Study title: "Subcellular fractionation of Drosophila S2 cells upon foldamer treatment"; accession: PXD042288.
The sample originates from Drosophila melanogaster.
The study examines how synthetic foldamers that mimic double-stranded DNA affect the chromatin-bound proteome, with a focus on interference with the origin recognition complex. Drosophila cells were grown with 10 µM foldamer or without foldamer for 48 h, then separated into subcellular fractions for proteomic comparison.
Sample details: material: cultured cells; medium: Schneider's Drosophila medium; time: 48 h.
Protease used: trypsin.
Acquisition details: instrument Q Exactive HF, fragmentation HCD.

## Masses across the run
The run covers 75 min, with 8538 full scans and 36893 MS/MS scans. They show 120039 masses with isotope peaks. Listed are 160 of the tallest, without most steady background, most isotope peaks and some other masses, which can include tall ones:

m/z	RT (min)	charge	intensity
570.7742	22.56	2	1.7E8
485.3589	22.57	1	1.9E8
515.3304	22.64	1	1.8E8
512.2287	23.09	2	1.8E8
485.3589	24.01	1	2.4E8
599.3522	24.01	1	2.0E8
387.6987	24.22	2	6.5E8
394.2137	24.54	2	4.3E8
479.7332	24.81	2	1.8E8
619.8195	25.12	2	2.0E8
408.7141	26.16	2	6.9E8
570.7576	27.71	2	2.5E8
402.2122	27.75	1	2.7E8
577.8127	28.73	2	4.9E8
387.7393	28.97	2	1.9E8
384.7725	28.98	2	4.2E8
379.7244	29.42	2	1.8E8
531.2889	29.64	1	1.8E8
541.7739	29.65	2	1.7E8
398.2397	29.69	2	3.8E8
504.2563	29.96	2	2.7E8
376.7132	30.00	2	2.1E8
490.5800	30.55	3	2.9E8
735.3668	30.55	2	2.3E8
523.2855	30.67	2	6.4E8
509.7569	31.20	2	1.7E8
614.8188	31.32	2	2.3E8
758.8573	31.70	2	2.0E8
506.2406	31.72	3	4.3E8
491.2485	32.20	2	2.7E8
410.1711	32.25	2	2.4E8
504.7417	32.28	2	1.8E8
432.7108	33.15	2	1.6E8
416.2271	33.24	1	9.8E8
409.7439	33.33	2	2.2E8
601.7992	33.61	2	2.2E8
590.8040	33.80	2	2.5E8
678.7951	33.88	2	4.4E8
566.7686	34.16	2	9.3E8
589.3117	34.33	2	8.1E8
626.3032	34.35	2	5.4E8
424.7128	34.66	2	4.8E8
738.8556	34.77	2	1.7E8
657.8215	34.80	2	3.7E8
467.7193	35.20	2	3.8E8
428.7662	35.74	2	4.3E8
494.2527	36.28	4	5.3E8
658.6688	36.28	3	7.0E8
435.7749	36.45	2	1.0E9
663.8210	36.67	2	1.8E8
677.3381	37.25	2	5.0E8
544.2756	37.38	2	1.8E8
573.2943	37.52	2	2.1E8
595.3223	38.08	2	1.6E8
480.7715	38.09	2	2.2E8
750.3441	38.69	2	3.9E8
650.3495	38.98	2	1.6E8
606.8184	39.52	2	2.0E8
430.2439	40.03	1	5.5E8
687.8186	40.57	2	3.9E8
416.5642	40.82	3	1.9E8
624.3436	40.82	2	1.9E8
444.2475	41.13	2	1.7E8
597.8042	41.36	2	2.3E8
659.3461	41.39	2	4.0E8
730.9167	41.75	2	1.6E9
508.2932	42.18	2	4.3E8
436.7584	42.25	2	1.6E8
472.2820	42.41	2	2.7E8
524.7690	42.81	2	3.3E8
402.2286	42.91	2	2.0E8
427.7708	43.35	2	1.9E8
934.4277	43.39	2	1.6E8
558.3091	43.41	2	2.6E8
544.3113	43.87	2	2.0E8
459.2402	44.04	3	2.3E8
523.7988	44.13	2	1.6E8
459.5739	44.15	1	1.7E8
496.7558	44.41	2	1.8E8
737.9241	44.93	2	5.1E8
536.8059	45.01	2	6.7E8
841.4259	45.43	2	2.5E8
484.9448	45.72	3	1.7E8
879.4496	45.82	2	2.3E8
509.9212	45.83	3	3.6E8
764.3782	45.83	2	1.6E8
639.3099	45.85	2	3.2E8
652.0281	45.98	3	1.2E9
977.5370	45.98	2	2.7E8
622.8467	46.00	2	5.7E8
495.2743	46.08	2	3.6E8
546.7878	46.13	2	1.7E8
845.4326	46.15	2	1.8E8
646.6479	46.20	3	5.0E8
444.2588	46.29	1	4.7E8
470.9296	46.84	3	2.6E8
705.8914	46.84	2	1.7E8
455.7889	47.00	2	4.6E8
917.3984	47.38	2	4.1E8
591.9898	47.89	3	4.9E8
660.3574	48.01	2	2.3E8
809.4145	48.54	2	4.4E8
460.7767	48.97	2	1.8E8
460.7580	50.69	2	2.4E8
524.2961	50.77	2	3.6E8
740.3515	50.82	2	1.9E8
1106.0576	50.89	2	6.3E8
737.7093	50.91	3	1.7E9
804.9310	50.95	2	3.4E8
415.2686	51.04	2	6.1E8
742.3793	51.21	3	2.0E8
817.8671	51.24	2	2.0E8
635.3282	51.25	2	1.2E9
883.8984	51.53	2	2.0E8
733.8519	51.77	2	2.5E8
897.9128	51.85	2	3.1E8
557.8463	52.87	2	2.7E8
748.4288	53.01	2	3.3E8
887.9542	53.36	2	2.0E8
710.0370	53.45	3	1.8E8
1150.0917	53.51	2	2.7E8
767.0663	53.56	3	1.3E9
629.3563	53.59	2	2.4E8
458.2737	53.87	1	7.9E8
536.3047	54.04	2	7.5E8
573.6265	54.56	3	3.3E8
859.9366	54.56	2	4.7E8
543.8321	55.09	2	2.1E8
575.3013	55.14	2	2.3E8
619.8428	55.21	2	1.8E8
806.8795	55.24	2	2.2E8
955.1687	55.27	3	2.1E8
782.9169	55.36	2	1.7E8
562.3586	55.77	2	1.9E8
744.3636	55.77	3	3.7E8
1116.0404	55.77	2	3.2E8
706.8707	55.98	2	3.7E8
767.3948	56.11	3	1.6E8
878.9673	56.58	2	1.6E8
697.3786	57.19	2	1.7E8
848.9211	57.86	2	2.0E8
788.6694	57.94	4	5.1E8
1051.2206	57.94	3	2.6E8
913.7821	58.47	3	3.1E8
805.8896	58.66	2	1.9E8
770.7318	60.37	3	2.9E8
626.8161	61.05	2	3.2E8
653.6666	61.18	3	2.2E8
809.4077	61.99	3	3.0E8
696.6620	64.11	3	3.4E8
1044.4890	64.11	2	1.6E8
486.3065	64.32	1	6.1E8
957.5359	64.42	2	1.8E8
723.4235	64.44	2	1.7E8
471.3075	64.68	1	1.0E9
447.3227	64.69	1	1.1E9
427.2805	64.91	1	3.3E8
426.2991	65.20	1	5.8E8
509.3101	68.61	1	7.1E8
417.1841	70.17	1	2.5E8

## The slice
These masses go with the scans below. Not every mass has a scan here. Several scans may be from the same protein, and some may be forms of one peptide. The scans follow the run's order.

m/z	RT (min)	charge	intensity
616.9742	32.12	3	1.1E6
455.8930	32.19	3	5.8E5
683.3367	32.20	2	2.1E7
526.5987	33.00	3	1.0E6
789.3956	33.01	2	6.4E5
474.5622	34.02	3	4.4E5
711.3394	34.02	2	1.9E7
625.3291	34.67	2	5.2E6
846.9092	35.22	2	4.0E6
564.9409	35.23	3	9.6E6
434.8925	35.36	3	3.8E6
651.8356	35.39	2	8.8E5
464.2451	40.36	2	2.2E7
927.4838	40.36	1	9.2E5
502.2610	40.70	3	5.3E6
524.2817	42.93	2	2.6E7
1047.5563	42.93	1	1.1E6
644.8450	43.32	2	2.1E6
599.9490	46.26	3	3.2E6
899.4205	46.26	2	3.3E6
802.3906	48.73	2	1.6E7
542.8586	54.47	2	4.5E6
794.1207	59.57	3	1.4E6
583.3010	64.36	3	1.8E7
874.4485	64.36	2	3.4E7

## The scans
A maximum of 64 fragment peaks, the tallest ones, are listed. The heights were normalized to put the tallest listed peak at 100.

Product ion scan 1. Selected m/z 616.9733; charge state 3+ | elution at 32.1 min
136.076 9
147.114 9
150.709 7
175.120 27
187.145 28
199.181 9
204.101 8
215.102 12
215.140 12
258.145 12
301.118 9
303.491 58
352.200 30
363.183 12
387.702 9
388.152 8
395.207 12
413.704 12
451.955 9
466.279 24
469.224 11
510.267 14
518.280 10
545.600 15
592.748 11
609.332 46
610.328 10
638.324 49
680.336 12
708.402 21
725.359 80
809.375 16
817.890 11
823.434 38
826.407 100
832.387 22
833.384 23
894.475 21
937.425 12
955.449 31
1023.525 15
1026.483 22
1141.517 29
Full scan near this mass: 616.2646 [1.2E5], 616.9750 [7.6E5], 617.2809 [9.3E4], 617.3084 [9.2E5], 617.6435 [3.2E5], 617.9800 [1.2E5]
Match: TLHSAVVDAETSGDYKR
Chance of being right: 0.99
Annotation: immonium Y (136.076); y1 (175.120); a2 (187.145); int. VD (215.102); b2 (215.140); int. SAV (258.145); b3 (352.200); y6++ (363.183); int. HSAV (395.207); y7++ (413.704); y3 (466.279); y8-H2O++ (469.224); b5 (510.267); y15+++ (545.600); b6 (609.332); y5 (638.324); b7 (708.402); y6 (725.359); y7-NH3 (809.375); y15++ (817.890); b8 (823.434); y7 (826.407); b9 (894.475); y8-H2O (937.425); y8 (955.449); b10 (1023.525); y9 (1026.483); y10 (1141.517)

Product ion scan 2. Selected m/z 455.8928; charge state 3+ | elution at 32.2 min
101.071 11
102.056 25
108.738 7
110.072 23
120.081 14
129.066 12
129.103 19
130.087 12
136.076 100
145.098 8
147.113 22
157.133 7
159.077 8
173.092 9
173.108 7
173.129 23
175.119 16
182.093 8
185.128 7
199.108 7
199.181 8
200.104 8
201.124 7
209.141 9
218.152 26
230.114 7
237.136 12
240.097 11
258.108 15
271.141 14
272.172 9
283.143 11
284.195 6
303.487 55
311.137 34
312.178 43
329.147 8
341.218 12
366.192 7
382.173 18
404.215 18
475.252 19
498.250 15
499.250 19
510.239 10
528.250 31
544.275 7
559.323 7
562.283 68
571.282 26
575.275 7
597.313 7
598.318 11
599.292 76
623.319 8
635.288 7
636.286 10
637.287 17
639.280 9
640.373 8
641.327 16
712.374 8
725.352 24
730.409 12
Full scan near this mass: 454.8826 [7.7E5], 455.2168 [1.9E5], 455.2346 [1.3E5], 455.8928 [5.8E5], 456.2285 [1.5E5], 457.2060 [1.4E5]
Match: EQAAQLYSAGEAK
Chance of being right: 0.99
Annotation: immonium Q (101.071); a1 (102.056); int. AG (129.066); y1-H2O (129.103); y1-NH3 (130.087); immonium Y (136.076); y1 (147.113); int. SA (159.077); int. QA (200.104); y2-NH3 (201.124); y2 (218.152); a2 (230.114); b2-H2O (240.097); b2 (258.108); int. QAA (271.141); b3-H2O (311.137); b3 (329.147); b4-H2O (382.173); y4 (404.215); y5 (475.252); b5-H2O (510.239); b5 (528.250); y6-H2O (544.275); y6 (562.283); b6-H2O (623.319); b6 (641.327); y7 (725.352)

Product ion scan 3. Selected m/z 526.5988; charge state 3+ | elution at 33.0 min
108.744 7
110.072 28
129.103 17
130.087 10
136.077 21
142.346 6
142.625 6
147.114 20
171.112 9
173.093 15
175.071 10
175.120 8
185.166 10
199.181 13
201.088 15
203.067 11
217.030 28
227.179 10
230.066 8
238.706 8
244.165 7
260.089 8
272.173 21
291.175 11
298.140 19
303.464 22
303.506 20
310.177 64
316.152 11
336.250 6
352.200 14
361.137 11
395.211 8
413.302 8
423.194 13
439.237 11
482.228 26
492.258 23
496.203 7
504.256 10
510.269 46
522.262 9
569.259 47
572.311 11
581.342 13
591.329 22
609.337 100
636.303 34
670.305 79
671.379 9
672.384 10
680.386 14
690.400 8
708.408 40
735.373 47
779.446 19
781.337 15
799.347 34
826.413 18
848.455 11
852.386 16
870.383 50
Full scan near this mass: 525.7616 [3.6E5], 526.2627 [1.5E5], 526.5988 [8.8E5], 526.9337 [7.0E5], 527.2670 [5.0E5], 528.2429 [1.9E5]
Match: TLHSAVVAETSGDYK
Chance of being right: 0.99
Annotation: immonium H (110.072); y1-H2O (129.103); y1-NH3 (130.087); immonium Y (136.077); y1 (147.114); int. AV (171.112); int. AE-CO (173.093); int. AE (201.088); int. SGD (260.089); y2 (310.177); b3 (352.200); int. TSGD (361.137); b4 (439.237); y4 (482.228); b5-H2O (492.258); b5 (510.269); y5 (569.259); a6 (581.342); b6-H2O (591.329); b6 (609.337); y6 (670.305); b7-H2O (690.400); b7 (708.408); b8 (779.446); y7-H2O (781.337); y7 (799.347); y8-H2O (852.386); y8 (870.383)

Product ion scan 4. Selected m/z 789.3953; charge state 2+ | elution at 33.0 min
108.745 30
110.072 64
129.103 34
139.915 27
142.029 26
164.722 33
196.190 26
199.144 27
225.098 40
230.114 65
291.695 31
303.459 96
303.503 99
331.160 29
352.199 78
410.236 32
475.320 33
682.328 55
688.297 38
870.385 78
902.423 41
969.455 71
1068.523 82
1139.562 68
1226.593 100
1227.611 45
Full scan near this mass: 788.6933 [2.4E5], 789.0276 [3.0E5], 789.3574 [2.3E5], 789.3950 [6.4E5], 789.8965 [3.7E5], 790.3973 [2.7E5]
Match: TLHSAVVAETSGDYK
Chance of being right: 0.90
Annotation: immonium H (110.072); y1-H2O (129.103); int. VV (199.144); int. HS (225.098); b3 (352.199); y13++ (682.328); y8 (870.385); y9 (969.455); y10 (1068.523); y11 (1139.562); y12 (1226.593)

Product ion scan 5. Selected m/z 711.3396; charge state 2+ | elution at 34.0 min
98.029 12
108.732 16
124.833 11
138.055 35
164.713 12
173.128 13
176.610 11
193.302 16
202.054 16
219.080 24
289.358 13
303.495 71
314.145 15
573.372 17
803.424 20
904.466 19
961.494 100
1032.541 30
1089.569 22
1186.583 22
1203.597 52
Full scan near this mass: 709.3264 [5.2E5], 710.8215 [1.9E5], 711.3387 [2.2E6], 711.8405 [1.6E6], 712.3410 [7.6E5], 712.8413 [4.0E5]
Match: AM(ox)NGAGTDDATLIR
Chance of being right: 0.99
Annotation: b2 (219.080); y5 (573.372); y7 (803.424); y8 (904.466); y9 (961.494); y10 (1032.541); y12 (1203.597)

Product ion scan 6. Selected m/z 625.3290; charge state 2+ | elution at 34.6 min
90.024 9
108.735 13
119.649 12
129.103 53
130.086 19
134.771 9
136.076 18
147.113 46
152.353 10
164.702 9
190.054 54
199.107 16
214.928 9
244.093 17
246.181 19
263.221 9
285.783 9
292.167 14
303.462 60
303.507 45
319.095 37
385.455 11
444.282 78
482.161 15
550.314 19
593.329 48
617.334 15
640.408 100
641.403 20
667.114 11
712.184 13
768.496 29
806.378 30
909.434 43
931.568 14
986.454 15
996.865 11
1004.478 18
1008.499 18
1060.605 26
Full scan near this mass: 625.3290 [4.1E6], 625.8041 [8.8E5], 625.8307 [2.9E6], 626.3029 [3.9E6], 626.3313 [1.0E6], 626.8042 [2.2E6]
Match: (ac)-M(ox)EYKPVPTVK
Chance of being right: 0.99
Annotation: y1-H2O (129.103); y1-NH3 (130.086); immonium Y (136.076); y1 (147.113); b1 (190.054); int. PT (199.107); y2 (246.181); int. YK (292.167); b2 (319.095); y4 (444.282); b3 (482.161); precursor-CH4SO++ (593.329); y6 (640.408); y7 (768.496); b6 (806.378); y8 (931.568); b8 (1004.478); y9 (1060.605)

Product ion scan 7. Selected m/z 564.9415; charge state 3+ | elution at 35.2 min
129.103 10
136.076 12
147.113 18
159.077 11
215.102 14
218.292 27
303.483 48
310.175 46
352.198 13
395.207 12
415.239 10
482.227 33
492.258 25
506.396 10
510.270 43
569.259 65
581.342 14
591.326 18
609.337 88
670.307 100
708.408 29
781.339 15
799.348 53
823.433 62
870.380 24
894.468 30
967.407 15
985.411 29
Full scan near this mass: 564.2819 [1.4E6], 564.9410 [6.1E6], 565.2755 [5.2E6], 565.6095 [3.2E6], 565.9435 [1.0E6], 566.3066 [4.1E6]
Against scan 1, this peptide measures about 156.10 Da lighter. The peaks in common include that scan's b3, b5, b6, b7, b8 and b9. Shifted by that mass: scan 1's y3 to 310.175 (y2 here), y5 to 482.227 (y4 here), y6 to 569.259 (y5 here), y7 to 670.307 (y6 here), y8 to 799.348 (y7 here).
Match: TLHSAVVDAETSGDYK
Chance of being right: 0.99
Annotation: y1-H2O (129.103); immonium Y (136.076); y1 (147.113); int. SA (159.077); int. VD (215.102); y2 (310.175); b3 (352.198); int. HSAV (395.207); y4 (482.227); b5-H2O (492.258); b5 (510.270); y5 (569.259); a6 (581.342); b6-H2O (591.326); b6 (609.337); y6 (670.307); b7 (708.408); y7-H2O (781.339); y7 (799.348); b8 (823.433); y8 (870.380); b9 (894.468); y9-H2O (967.407); y9 (985.411)

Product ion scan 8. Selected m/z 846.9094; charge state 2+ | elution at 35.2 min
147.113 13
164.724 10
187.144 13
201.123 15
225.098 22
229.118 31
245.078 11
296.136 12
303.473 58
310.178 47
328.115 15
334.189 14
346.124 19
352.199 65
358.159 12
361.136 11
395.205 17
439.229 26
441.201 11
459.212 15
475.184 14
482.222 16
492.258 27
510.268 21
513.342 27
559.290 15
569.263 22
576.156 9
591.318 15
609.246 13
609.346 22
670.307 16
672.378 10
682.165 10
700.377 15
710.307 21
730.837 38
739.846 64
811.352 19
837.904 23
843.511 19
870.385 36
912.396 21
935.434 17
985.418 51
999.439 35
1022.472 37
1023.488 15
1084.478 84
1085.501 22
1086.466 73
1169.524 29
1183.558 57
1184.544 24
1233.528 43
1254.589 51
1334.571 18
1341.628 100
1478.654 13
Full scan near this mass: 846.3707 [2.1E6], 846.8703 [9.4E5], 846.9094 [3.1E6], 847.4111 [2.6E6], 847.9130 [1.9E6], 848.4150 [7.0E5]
Same neutral mass as scan 7, at another charge and at about the same time. Recurring here: scan 7's b6, y1, y2, y4, y5, y6, y8 and y9.
Match: TLHSAVVDAETSGDYK
Chance of being right: 0.99
Annotation: y1 (147.113); a2 (187.144); int. HS (225.098); int. HSA (296.136); y2 (310.178); b3-H2O (334.189); b3 (352.199); int. TSGD (361.136); int. HSAV (395.205); b4 (439.229); y4 (482.222); b5-H2O (492.258); b5 (510.268); y5 (569.263); b6-H2O (591.318); b6 (609.346); y6 (670.307); y14-H2O++ (730.837); y14++ (739.846); precursor-H2O++ (837.904); y8 (870.385); y9 (985.418); y10 (1084.478); y11 (1183.558); y12 (1254.589); y13 (1341.628); y14 (1478.654)

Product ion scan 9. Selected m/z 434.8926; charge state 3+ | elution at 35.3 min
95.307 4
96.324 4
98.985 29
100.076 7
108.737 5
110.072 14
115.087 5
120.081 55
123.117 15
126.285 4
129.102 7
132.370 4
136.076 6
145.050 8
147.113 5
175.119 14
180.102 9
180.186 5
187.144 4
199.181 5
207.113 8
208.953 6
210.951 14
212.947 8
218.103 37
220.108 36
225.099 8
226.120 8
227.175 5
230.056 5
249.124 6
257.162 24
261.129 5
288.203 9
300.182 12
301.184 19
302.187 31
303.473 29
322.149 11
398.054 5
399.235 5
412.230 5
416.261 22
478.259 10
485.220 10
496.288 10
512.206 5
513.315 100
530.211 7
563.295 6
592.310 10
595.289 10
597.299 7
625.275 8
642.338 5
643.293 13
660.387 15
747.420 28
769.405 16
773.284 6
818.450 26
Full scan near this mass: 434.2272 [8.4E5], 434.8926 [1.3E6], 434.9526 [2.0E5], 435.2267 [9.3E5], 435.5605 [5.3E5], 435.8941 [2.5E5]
Match: IM(ox)SHASFPQLR
Chance of being right: 0.99
Annotation: immonium H (110.072); immonium F (120.081); y1 (175.119); int. SH (225.099); int. PQ (226.120); y4++ (257.162); b2 (261.129); y2 (288.203); b6++ (322.149); y3-NH3 (399.235); y3 (416.261); y8++ (478.259); b4 (485.220); y4-NH3 (496.288); y4 (513.315); y10-CH4SO++ (563.295); y10++ (595.289); b6-H2O (625.275); b6 (643.293); y5 (660.387); y6 (747.420); y7 (818.450)

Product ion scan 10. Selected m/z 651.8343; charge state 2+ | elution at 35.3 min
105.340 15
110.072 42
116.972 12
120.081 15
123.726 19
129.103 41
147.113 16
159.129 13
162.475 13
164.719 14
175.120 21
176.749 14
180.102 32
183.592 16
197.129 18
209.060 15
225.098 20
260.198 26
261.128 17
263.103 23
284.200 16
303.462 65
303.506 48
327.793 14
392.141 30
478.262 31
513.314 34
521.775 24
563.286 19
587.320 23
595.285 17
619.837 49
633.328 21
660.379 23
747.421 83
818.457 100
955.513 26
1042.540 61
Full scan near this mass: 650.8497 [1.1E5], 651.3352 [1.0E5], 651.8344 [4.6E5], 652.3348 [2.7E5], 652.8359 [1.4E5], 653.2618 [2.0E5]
The same neutral mass as scan 9, at another charge and at about the same time. Shared peaks include scan 9's b2, y1, y4, y5, y6, y7, y8++ and y10++.
Match: IM(ox)SHASFPQLR
Chance of being right: 0.99
Annotation: immonium H (110.072); immonium F (120.081); y1 (175.120); b2-CH4SO (197.129); int. SH (225.098); b2 (261.128); y8++ (478.262); y4 (513.314); y9++ (521.775); y10++ (595.285); precursor-CH4SO++ (619.837); y5 (660.379); y6 (747.421); y7 (818.457); y8 (955.513); y9 (1042.540)

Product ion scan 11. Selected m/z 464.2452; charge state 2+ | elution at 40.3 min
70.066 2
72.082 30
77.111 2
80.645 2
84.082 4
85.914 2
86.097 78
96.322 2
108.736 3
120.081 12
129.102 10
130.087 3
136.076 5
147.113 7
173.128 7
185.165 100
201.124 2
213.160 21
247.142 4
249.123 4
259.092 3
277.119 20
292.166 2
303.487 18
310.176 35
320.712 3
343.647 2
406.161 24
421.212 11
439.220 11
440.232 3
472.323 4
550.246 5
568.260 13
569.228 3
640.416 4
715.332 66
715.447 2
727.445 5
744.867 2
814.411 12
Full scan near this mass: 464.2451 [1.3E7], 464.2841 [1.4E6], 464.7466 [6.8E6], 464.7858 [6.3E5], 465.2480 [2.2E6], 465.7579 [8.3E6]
Match: LVFEEYK
Chance of being right: 0.99
Annotation: immonium V (72.082); immonium K-NH3 (84.082); immonium L/I (86.097); immonium F (120.081); y1-H2O (129.102); y1-NH3 (130.087); immonium Y (136.076); y1 (147.113); a2 (185.165); b2 (213.160); int. VF (247.142); int. FE-CO (249.123); int. EE (259.092); int. FE (277.119); y2-H2O (292.166); y2 (310.176); int. FEE (406.161); y3-H2O (421.212); y3 (439.220); y4-H2O (550.246); y4 (568.260); int. FEEY (569.228); y5 (715.332)

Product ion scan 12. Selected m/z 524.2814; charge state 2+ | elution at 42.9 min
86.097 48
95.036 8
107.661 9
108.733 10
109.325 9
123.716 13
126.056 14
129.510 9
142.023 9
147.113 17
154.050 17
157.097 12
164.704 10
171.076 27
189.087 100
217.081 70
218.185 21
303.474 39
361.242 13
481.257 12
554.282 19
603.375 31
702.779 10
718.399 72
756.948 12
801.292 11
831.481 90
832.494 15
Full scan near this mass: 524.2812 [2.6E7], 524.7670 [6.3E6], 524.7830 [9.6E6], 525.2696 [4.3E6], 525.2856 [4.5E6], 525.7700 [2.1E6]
Match: SEIDLETIK
Chance of being right: 0.99
Annotation: immonium L/I (86.097); y1 (147.113); a2 (189.087); b2 (217.081); y3 (361.242); y5 (603.375); y6 (718.399); y7 (831.481)

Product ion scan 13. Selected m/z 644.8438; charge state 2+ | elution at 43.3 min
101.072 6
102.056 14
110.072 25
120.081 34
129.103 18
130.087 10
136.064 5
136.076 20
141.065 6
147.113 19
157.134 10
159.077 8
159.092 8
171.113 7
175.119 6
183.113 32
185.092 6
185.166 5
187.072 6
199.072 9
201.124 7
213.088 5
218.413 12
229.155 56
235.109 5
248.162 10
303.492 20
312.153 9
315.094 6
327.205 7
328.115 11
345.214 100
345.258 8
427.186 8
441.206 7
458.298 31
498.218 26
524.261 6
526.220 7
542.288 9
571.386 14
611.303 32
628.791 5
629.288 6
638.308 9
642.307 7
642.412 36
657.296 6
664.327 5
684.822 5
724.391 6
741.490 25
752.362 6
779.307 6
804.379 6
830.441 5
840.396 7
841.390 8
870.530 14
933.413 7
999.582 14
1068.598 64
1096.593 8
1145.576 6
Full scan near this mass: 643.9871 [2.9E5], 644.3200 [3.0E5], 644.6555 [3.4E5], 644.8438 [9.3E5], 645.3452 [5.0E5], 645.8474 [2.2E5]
Match: no confident match

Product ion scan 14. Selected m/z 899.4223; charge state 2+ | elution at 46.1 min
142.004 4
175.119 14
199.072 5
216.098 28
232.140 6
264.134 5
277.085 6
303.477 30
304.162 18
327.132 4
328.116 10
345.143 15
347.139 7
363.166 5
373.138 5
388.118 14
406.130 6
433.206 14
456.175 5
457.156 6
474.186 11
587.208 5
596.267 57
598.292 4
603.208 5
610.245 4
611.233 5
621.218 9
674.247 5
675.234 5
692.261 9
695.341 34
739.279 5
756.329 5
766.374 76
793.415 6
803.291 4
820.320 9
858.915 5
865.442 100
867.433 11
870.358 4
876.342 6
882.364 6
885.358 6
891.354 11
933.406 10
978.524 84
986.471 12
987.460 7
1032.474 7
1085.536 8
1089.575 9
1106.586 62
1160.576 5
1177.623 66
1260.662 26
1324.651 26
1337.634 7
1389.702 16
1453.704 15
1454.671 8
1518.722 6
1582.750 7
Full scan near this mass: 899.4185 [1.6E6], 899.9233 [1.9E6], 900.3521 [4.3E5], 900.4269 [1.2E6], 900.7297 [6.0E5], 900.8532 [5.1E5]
Match: TNEEM(ox)AQIVAVYEER
Chance of being right: 0.99
Annotation: y1 (175.119); b2-NH3 (199.072); b2 (216.098); int. EM(ox) (277.085); y2 (304.162); b3-H2O (327.132); b3-NH3 (328.116); b3 (345.143); int. M(ox)AQ (347.139); int. NEE (373.138); int. EEM(ox)-H2O (388.118); int. EEM(ox) (406.130); y3 (433.206); b4-H2O (456.175); b4-NH3 (457.156); b4 (474.186); y4 (596.267); b5-H2O (603.208); b5 (621.218); b6-H2O (674.247); b6-NH3 (675.234); b6 (692.261); y5 (695.341); y6 (766.374); b7-NH3 (803.291); b7 (820.320); y7 (865.442); b8 (933.406); y8 (978.524); b9 (1032.474); y9-NH3 (1089.575); y9 (1106.586); y10-NH3 (1160.576); y10 (1177.623); y11-CH4SO (1260.662); y11 (1324.651); y12-CH4SO (1389.702); y12 (1453.704); y13 (1582.750)

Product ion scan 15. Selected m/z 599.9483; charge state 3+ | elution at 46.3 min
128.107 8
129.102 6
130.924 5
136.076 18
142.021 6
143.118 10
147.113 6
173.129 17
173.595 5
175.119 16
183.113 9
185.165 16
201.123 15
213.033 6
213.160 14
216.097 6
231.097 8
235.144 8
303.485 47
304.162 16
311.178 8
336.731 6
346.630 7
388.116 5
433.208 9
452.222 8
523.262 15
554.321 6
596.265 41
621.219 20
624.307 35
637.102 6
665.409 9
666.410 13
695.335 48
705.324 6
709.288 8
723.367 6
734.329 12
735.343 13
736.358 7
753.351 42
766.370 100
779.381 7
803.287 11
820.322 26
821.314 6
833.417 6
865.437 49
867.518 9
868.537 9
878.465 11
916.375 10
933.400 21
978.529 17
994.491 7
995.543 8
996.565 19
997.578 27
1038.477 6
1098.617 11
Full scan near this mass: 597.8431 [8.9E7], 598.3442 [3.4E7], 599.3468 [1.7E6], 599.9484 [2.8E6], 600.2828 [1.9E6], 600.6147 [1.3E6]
Same neutral mass as scan 14, in a different charge state and at about the same time. Recurring here: scan 14's y1, y2, y3, y4, y5, y6, y7 and y8.
Match: TNEEM(ox)AQIVAVYEER
Chance of being right: 0.99
Annotation: immonium Y (136.076); y1 (175.119); int. IV-CO (185.165); int. IV (213.160); b2 (216.097); y2 (304.162); y3 (433.208); y4 (596.265); b5 (621.219); y5 (695.335); y6 (766.370); b7-NH3 (803.287); b7 (820.322); y7 (865.437); b8-NH3 (916.375); b8 (933.400); y8 (978.529)

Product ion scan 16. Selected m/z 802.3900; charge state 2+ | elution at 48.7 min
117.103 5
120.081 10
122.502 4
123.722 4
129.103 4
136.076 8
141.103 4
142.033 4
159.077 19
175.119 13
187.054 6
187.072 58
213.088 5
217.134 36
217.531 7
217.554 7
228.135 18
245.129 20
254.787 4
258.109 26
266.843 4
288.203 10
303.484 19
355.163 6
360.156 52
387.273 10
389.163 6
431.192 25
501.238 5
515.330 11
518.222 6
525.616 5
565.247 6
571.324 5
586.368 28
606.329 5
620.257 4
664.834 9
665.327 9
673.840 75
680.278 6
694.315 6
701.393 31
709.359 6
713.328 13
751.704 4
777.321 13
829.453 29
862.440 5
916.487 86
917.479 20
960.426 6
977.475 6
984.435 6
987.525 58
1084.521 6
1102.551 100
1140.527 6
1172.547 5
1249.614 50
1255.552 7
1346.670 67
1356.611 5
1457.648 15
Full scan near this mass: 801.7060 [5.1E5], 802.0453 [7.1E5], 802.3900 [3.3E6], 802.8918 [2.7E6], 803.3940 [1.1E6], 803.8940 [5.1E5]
Match: DAAPFDASQDAQVLR
Chance of being right: 0.99
Annotation: immonium F (120.081); a2 (159.077); y1 (175.119); b2 (187.072); int. PF-CO (217.134); int. PF (245.129); b3 (258.109); y2 (288.203); b4 (355.163); int. PFD (360.156); y3 (387.273); int. APFD (431.192); y4 (515.330); int. PFDAS (518.222); y5 (586.368); y12-H2O++ (664.834); y12-NH3++ (665.327); y12++ (673.840); y6 (701.393); y13++ (709.359); y7 (829.453); y8 (916.487); y9 (987.525); y10 (1102.551); y11 (1249.614); y12 (1346.670)
Looks chimeric with: VQVDDEFITTDYDYQTSHVK/3 at m/z 801.71, with b2 (228.135); y5 (571.324); y7 (862.440); y8 (977.475); y9 (1140.527); y11 (1356.611); y12 (1457.648)

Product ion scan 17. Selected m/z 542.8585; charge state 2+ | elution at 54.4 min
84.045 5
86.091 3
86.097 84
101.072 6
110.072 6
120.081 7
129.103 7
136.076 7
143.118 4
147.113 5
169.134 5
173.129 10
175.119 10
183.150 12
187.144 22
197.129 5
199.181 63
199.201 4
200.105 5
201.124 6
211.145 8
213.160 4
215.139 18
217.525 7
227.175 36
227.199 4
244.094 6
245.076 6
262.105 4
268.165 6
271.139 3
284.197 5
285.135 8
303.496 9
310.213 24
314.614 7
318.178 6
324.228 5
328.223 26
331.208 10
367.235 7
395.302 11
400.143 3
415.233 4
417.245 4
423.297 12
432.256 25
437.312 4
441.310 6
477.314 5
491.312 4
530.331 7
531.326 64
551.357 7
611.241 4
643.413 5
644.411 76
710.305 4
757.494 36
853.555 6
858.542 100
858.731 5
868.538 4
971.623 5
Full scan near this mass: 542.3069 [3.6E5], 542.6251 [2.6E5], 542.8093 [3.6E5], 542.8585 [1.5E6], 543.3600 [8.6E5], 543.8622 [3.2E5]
Match: LLTLIVTGVR
Chance of being right: 0.99
Annotation: immonium L/I (86.097); int. VT-CO (173.129); y1 (175.119); int. LT-CO (187.144); int. LT-H2O (197.129); a2 (199.181); int. VT (201.124); int. IV (213.160); int. LT (215.139); b2 (227.175); b3-H2O (310.213); b3 (328.223); y3 (331.208); y4-NH3 (415.233); b4-H2O (423.297); y4 (432.256); b4 (441.310); y9-H2O++ (477.314); y5 (531.326); y6 (644.411); y7 (757.494); y8 (858.542); y9 (971.623)

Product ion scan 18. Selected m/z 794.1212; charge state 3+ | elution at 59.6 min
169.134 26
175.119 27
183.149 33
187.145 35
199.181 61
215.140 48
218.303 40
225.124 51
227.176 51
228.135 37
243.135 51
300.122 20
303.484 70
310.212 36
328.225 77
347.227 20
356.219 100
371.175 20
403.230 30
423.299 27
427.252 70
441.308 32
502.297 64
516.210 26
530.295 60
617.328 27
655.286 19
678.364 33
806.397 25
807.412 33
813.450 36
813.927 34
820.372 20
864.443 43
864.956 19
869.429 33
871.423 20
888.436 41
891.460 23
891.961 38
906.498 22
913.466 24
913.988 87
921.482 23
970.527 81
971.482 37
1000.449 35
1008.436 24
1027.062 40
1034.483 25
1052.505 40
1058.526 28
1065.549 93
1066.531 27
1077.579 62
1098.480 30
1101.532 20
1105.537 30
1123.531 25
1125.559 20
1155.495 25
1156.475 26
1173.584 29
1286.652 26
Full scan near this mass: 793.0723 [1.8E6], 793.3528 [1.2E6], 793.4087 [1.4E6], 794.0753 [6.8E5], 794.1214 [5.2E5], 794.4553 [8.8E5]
Compared with scan 17, this peptide measures about 1295.64 Da heavier. Shared peaks include scan 17's b2, b3 and b4.
Match: LLTLIVTGVRDGLDTPVDVGQAK
Chance of being right: 0.90
Annotation: a2 (199.181); b2 (227.176); b3-H2O (310.212); b3 (328.225); y4 (403.230); b4-H2O (423.299); b4 (441.308); y5 (502.297); y6 (617.328); y8 (813.450); y16++ (813.927); y17++ (864.443); y18++ (913.988); y19++ (970.527); y20++ (1027.062); y21++ (1077.579)

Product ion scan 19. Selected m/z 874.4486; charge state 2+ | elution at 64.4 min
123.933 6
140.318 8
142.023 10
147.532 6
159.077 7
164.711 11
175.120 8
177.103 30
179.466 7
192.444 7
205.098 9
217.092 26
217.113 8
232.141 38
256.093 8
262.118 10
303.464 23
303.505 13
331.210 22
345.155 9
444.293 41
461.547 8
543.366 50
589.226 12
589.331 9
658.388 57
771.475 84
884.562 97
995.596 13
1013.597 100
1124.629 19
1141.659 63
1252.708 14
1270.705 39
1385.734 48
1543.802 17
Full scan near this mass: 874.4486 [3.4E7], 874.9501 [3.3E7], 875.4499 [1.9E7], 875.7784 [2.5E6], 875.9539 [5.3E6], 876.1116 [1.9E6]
Match: GFGTDEQEIIDVLVGR
Chance of being right: 0.99
Annotation: int. GT (159.077); y1 (175.120); a2 (177.103); b2 (205.098); y2 (232.141); b3 (262.118); y3 (331.210); b4-H2O (345.155); y4 (444.293); y5 (543.366); b6-H2O (589.226); y6 (658.388); y7 (771.475); y8 (884.562); y9-H2O (995.596); y9 (1013.597); y10-NH3 (1124.629); y10 (1141.659); y11-H2O (1252.708); y11 (1270.705); y12 (1385.734); y14 (1543.802)

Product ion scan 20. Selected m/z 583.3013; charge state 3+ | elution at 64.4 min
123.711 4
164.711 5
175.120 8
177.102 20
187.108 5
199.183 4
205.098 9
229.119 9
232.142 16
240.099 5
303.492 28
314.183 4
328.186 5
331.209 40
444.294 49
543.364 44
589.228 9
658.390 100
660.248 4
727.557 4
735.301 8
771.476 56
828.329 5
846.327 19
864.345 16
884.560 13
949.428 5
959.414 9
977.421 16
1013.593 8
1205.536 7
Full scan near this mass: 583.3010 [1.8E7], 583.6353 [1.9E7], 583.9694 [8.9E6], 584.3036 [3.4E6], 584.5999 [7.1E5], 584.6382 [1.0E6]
The same neutral mass as scan 19, at another charge and at about the same time. The peaks in common include scan 19's y1, y2, y3, y4, y5, y6, y7 and y8.
Match: GFGTDEQEIIDVLVGR
Chance of being right: 0.99
Annotation: y1 (175.120); a2 (177.102); b2 (205.098); int. ID (229.119); y2 (232.142); y3-NH3 (314.183); int. IDV (328.186); y3 (331.209); y4 (444.294); y5 (543.364); b6-H2O (589.228); y6 (658.390); b7 (735.301); y7 (771.476); b8-H2O (846.327); b8 (864.345); y8 (884.560); a9 (949.428); b9-H2O (959.414); b9 (977.421); b11 (1205.536)

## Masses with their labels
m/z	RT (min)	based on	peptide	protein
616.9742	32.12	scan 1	TLHSAVVDAETSGDYKR	AnxB10
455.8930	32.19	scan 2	EQAAQLYSAGEAK	AnxB10
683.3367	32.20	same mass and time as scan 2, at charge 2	EQAAQLYSAGEAK	AnxB10
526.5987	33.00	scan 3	TLHSAVVAETSGDYK	a variant or close relative of AnxB10
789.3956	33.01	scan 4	TLHSAVVAETSGDYK	a variant or close relative of AnxB10
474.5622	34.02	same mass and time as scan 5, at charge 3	AM(ox)NGAGTDDATLIR	AnxB10
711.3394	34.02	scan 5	AM(ox)NGAGTDDATLIR	AnxB10
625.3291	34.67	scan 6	(ac)-M(ox)EYKPVPTVK	AnxB10
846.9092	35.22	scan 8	TLHSAVVDAETSGDYK	AnxB10
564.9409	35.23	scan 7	TLHSAVVDAETSGDYK	AnxB10
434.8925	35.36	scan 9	IM(ox)SHASFPQLR	AnxB10
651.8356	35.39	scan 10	IM(ox)SHASFPQLR	AnxB10
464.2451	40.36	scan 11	LVFEEYK	AnxB10
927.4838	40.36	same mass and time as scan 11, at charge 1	LVFEEYK	AnxB10
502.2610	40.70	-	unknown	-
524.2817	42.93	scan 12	SEIDLETIK	AnxB10
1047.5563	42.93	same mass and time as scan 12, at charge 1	SEIDLETIK	AnxB10
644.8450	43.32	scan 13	unknown	-
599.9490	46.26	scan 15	TNEEM(ox)AQIVAVYEER	AnxB10
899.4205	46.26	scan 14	TNEEM(ox)AQIVAVYEER	AnxB10
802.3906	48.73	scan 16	DAAPFDASQDAQVLR	AnxB10
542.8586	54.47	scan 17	LLTLIVTGVR	AnxB10
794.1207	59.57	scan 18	LLTLIVTGVRDGLDTPVDVGQAK	AnxB10
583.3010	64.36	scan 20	GFGTDEQEIIDVLVGR	AnxB10
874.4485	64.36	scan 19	GFGTDEQEIIDVLVGR	AnxB10

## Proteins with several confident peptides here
- Scans 1, 2, 3, 4, 5, 6, 7, 8, 9, 10, 11, 12, 14, 15, 16, 17, 18, 19 and 20: 14 peptides of Annexin B10 (AnxB10, P22465) or of its close relatives.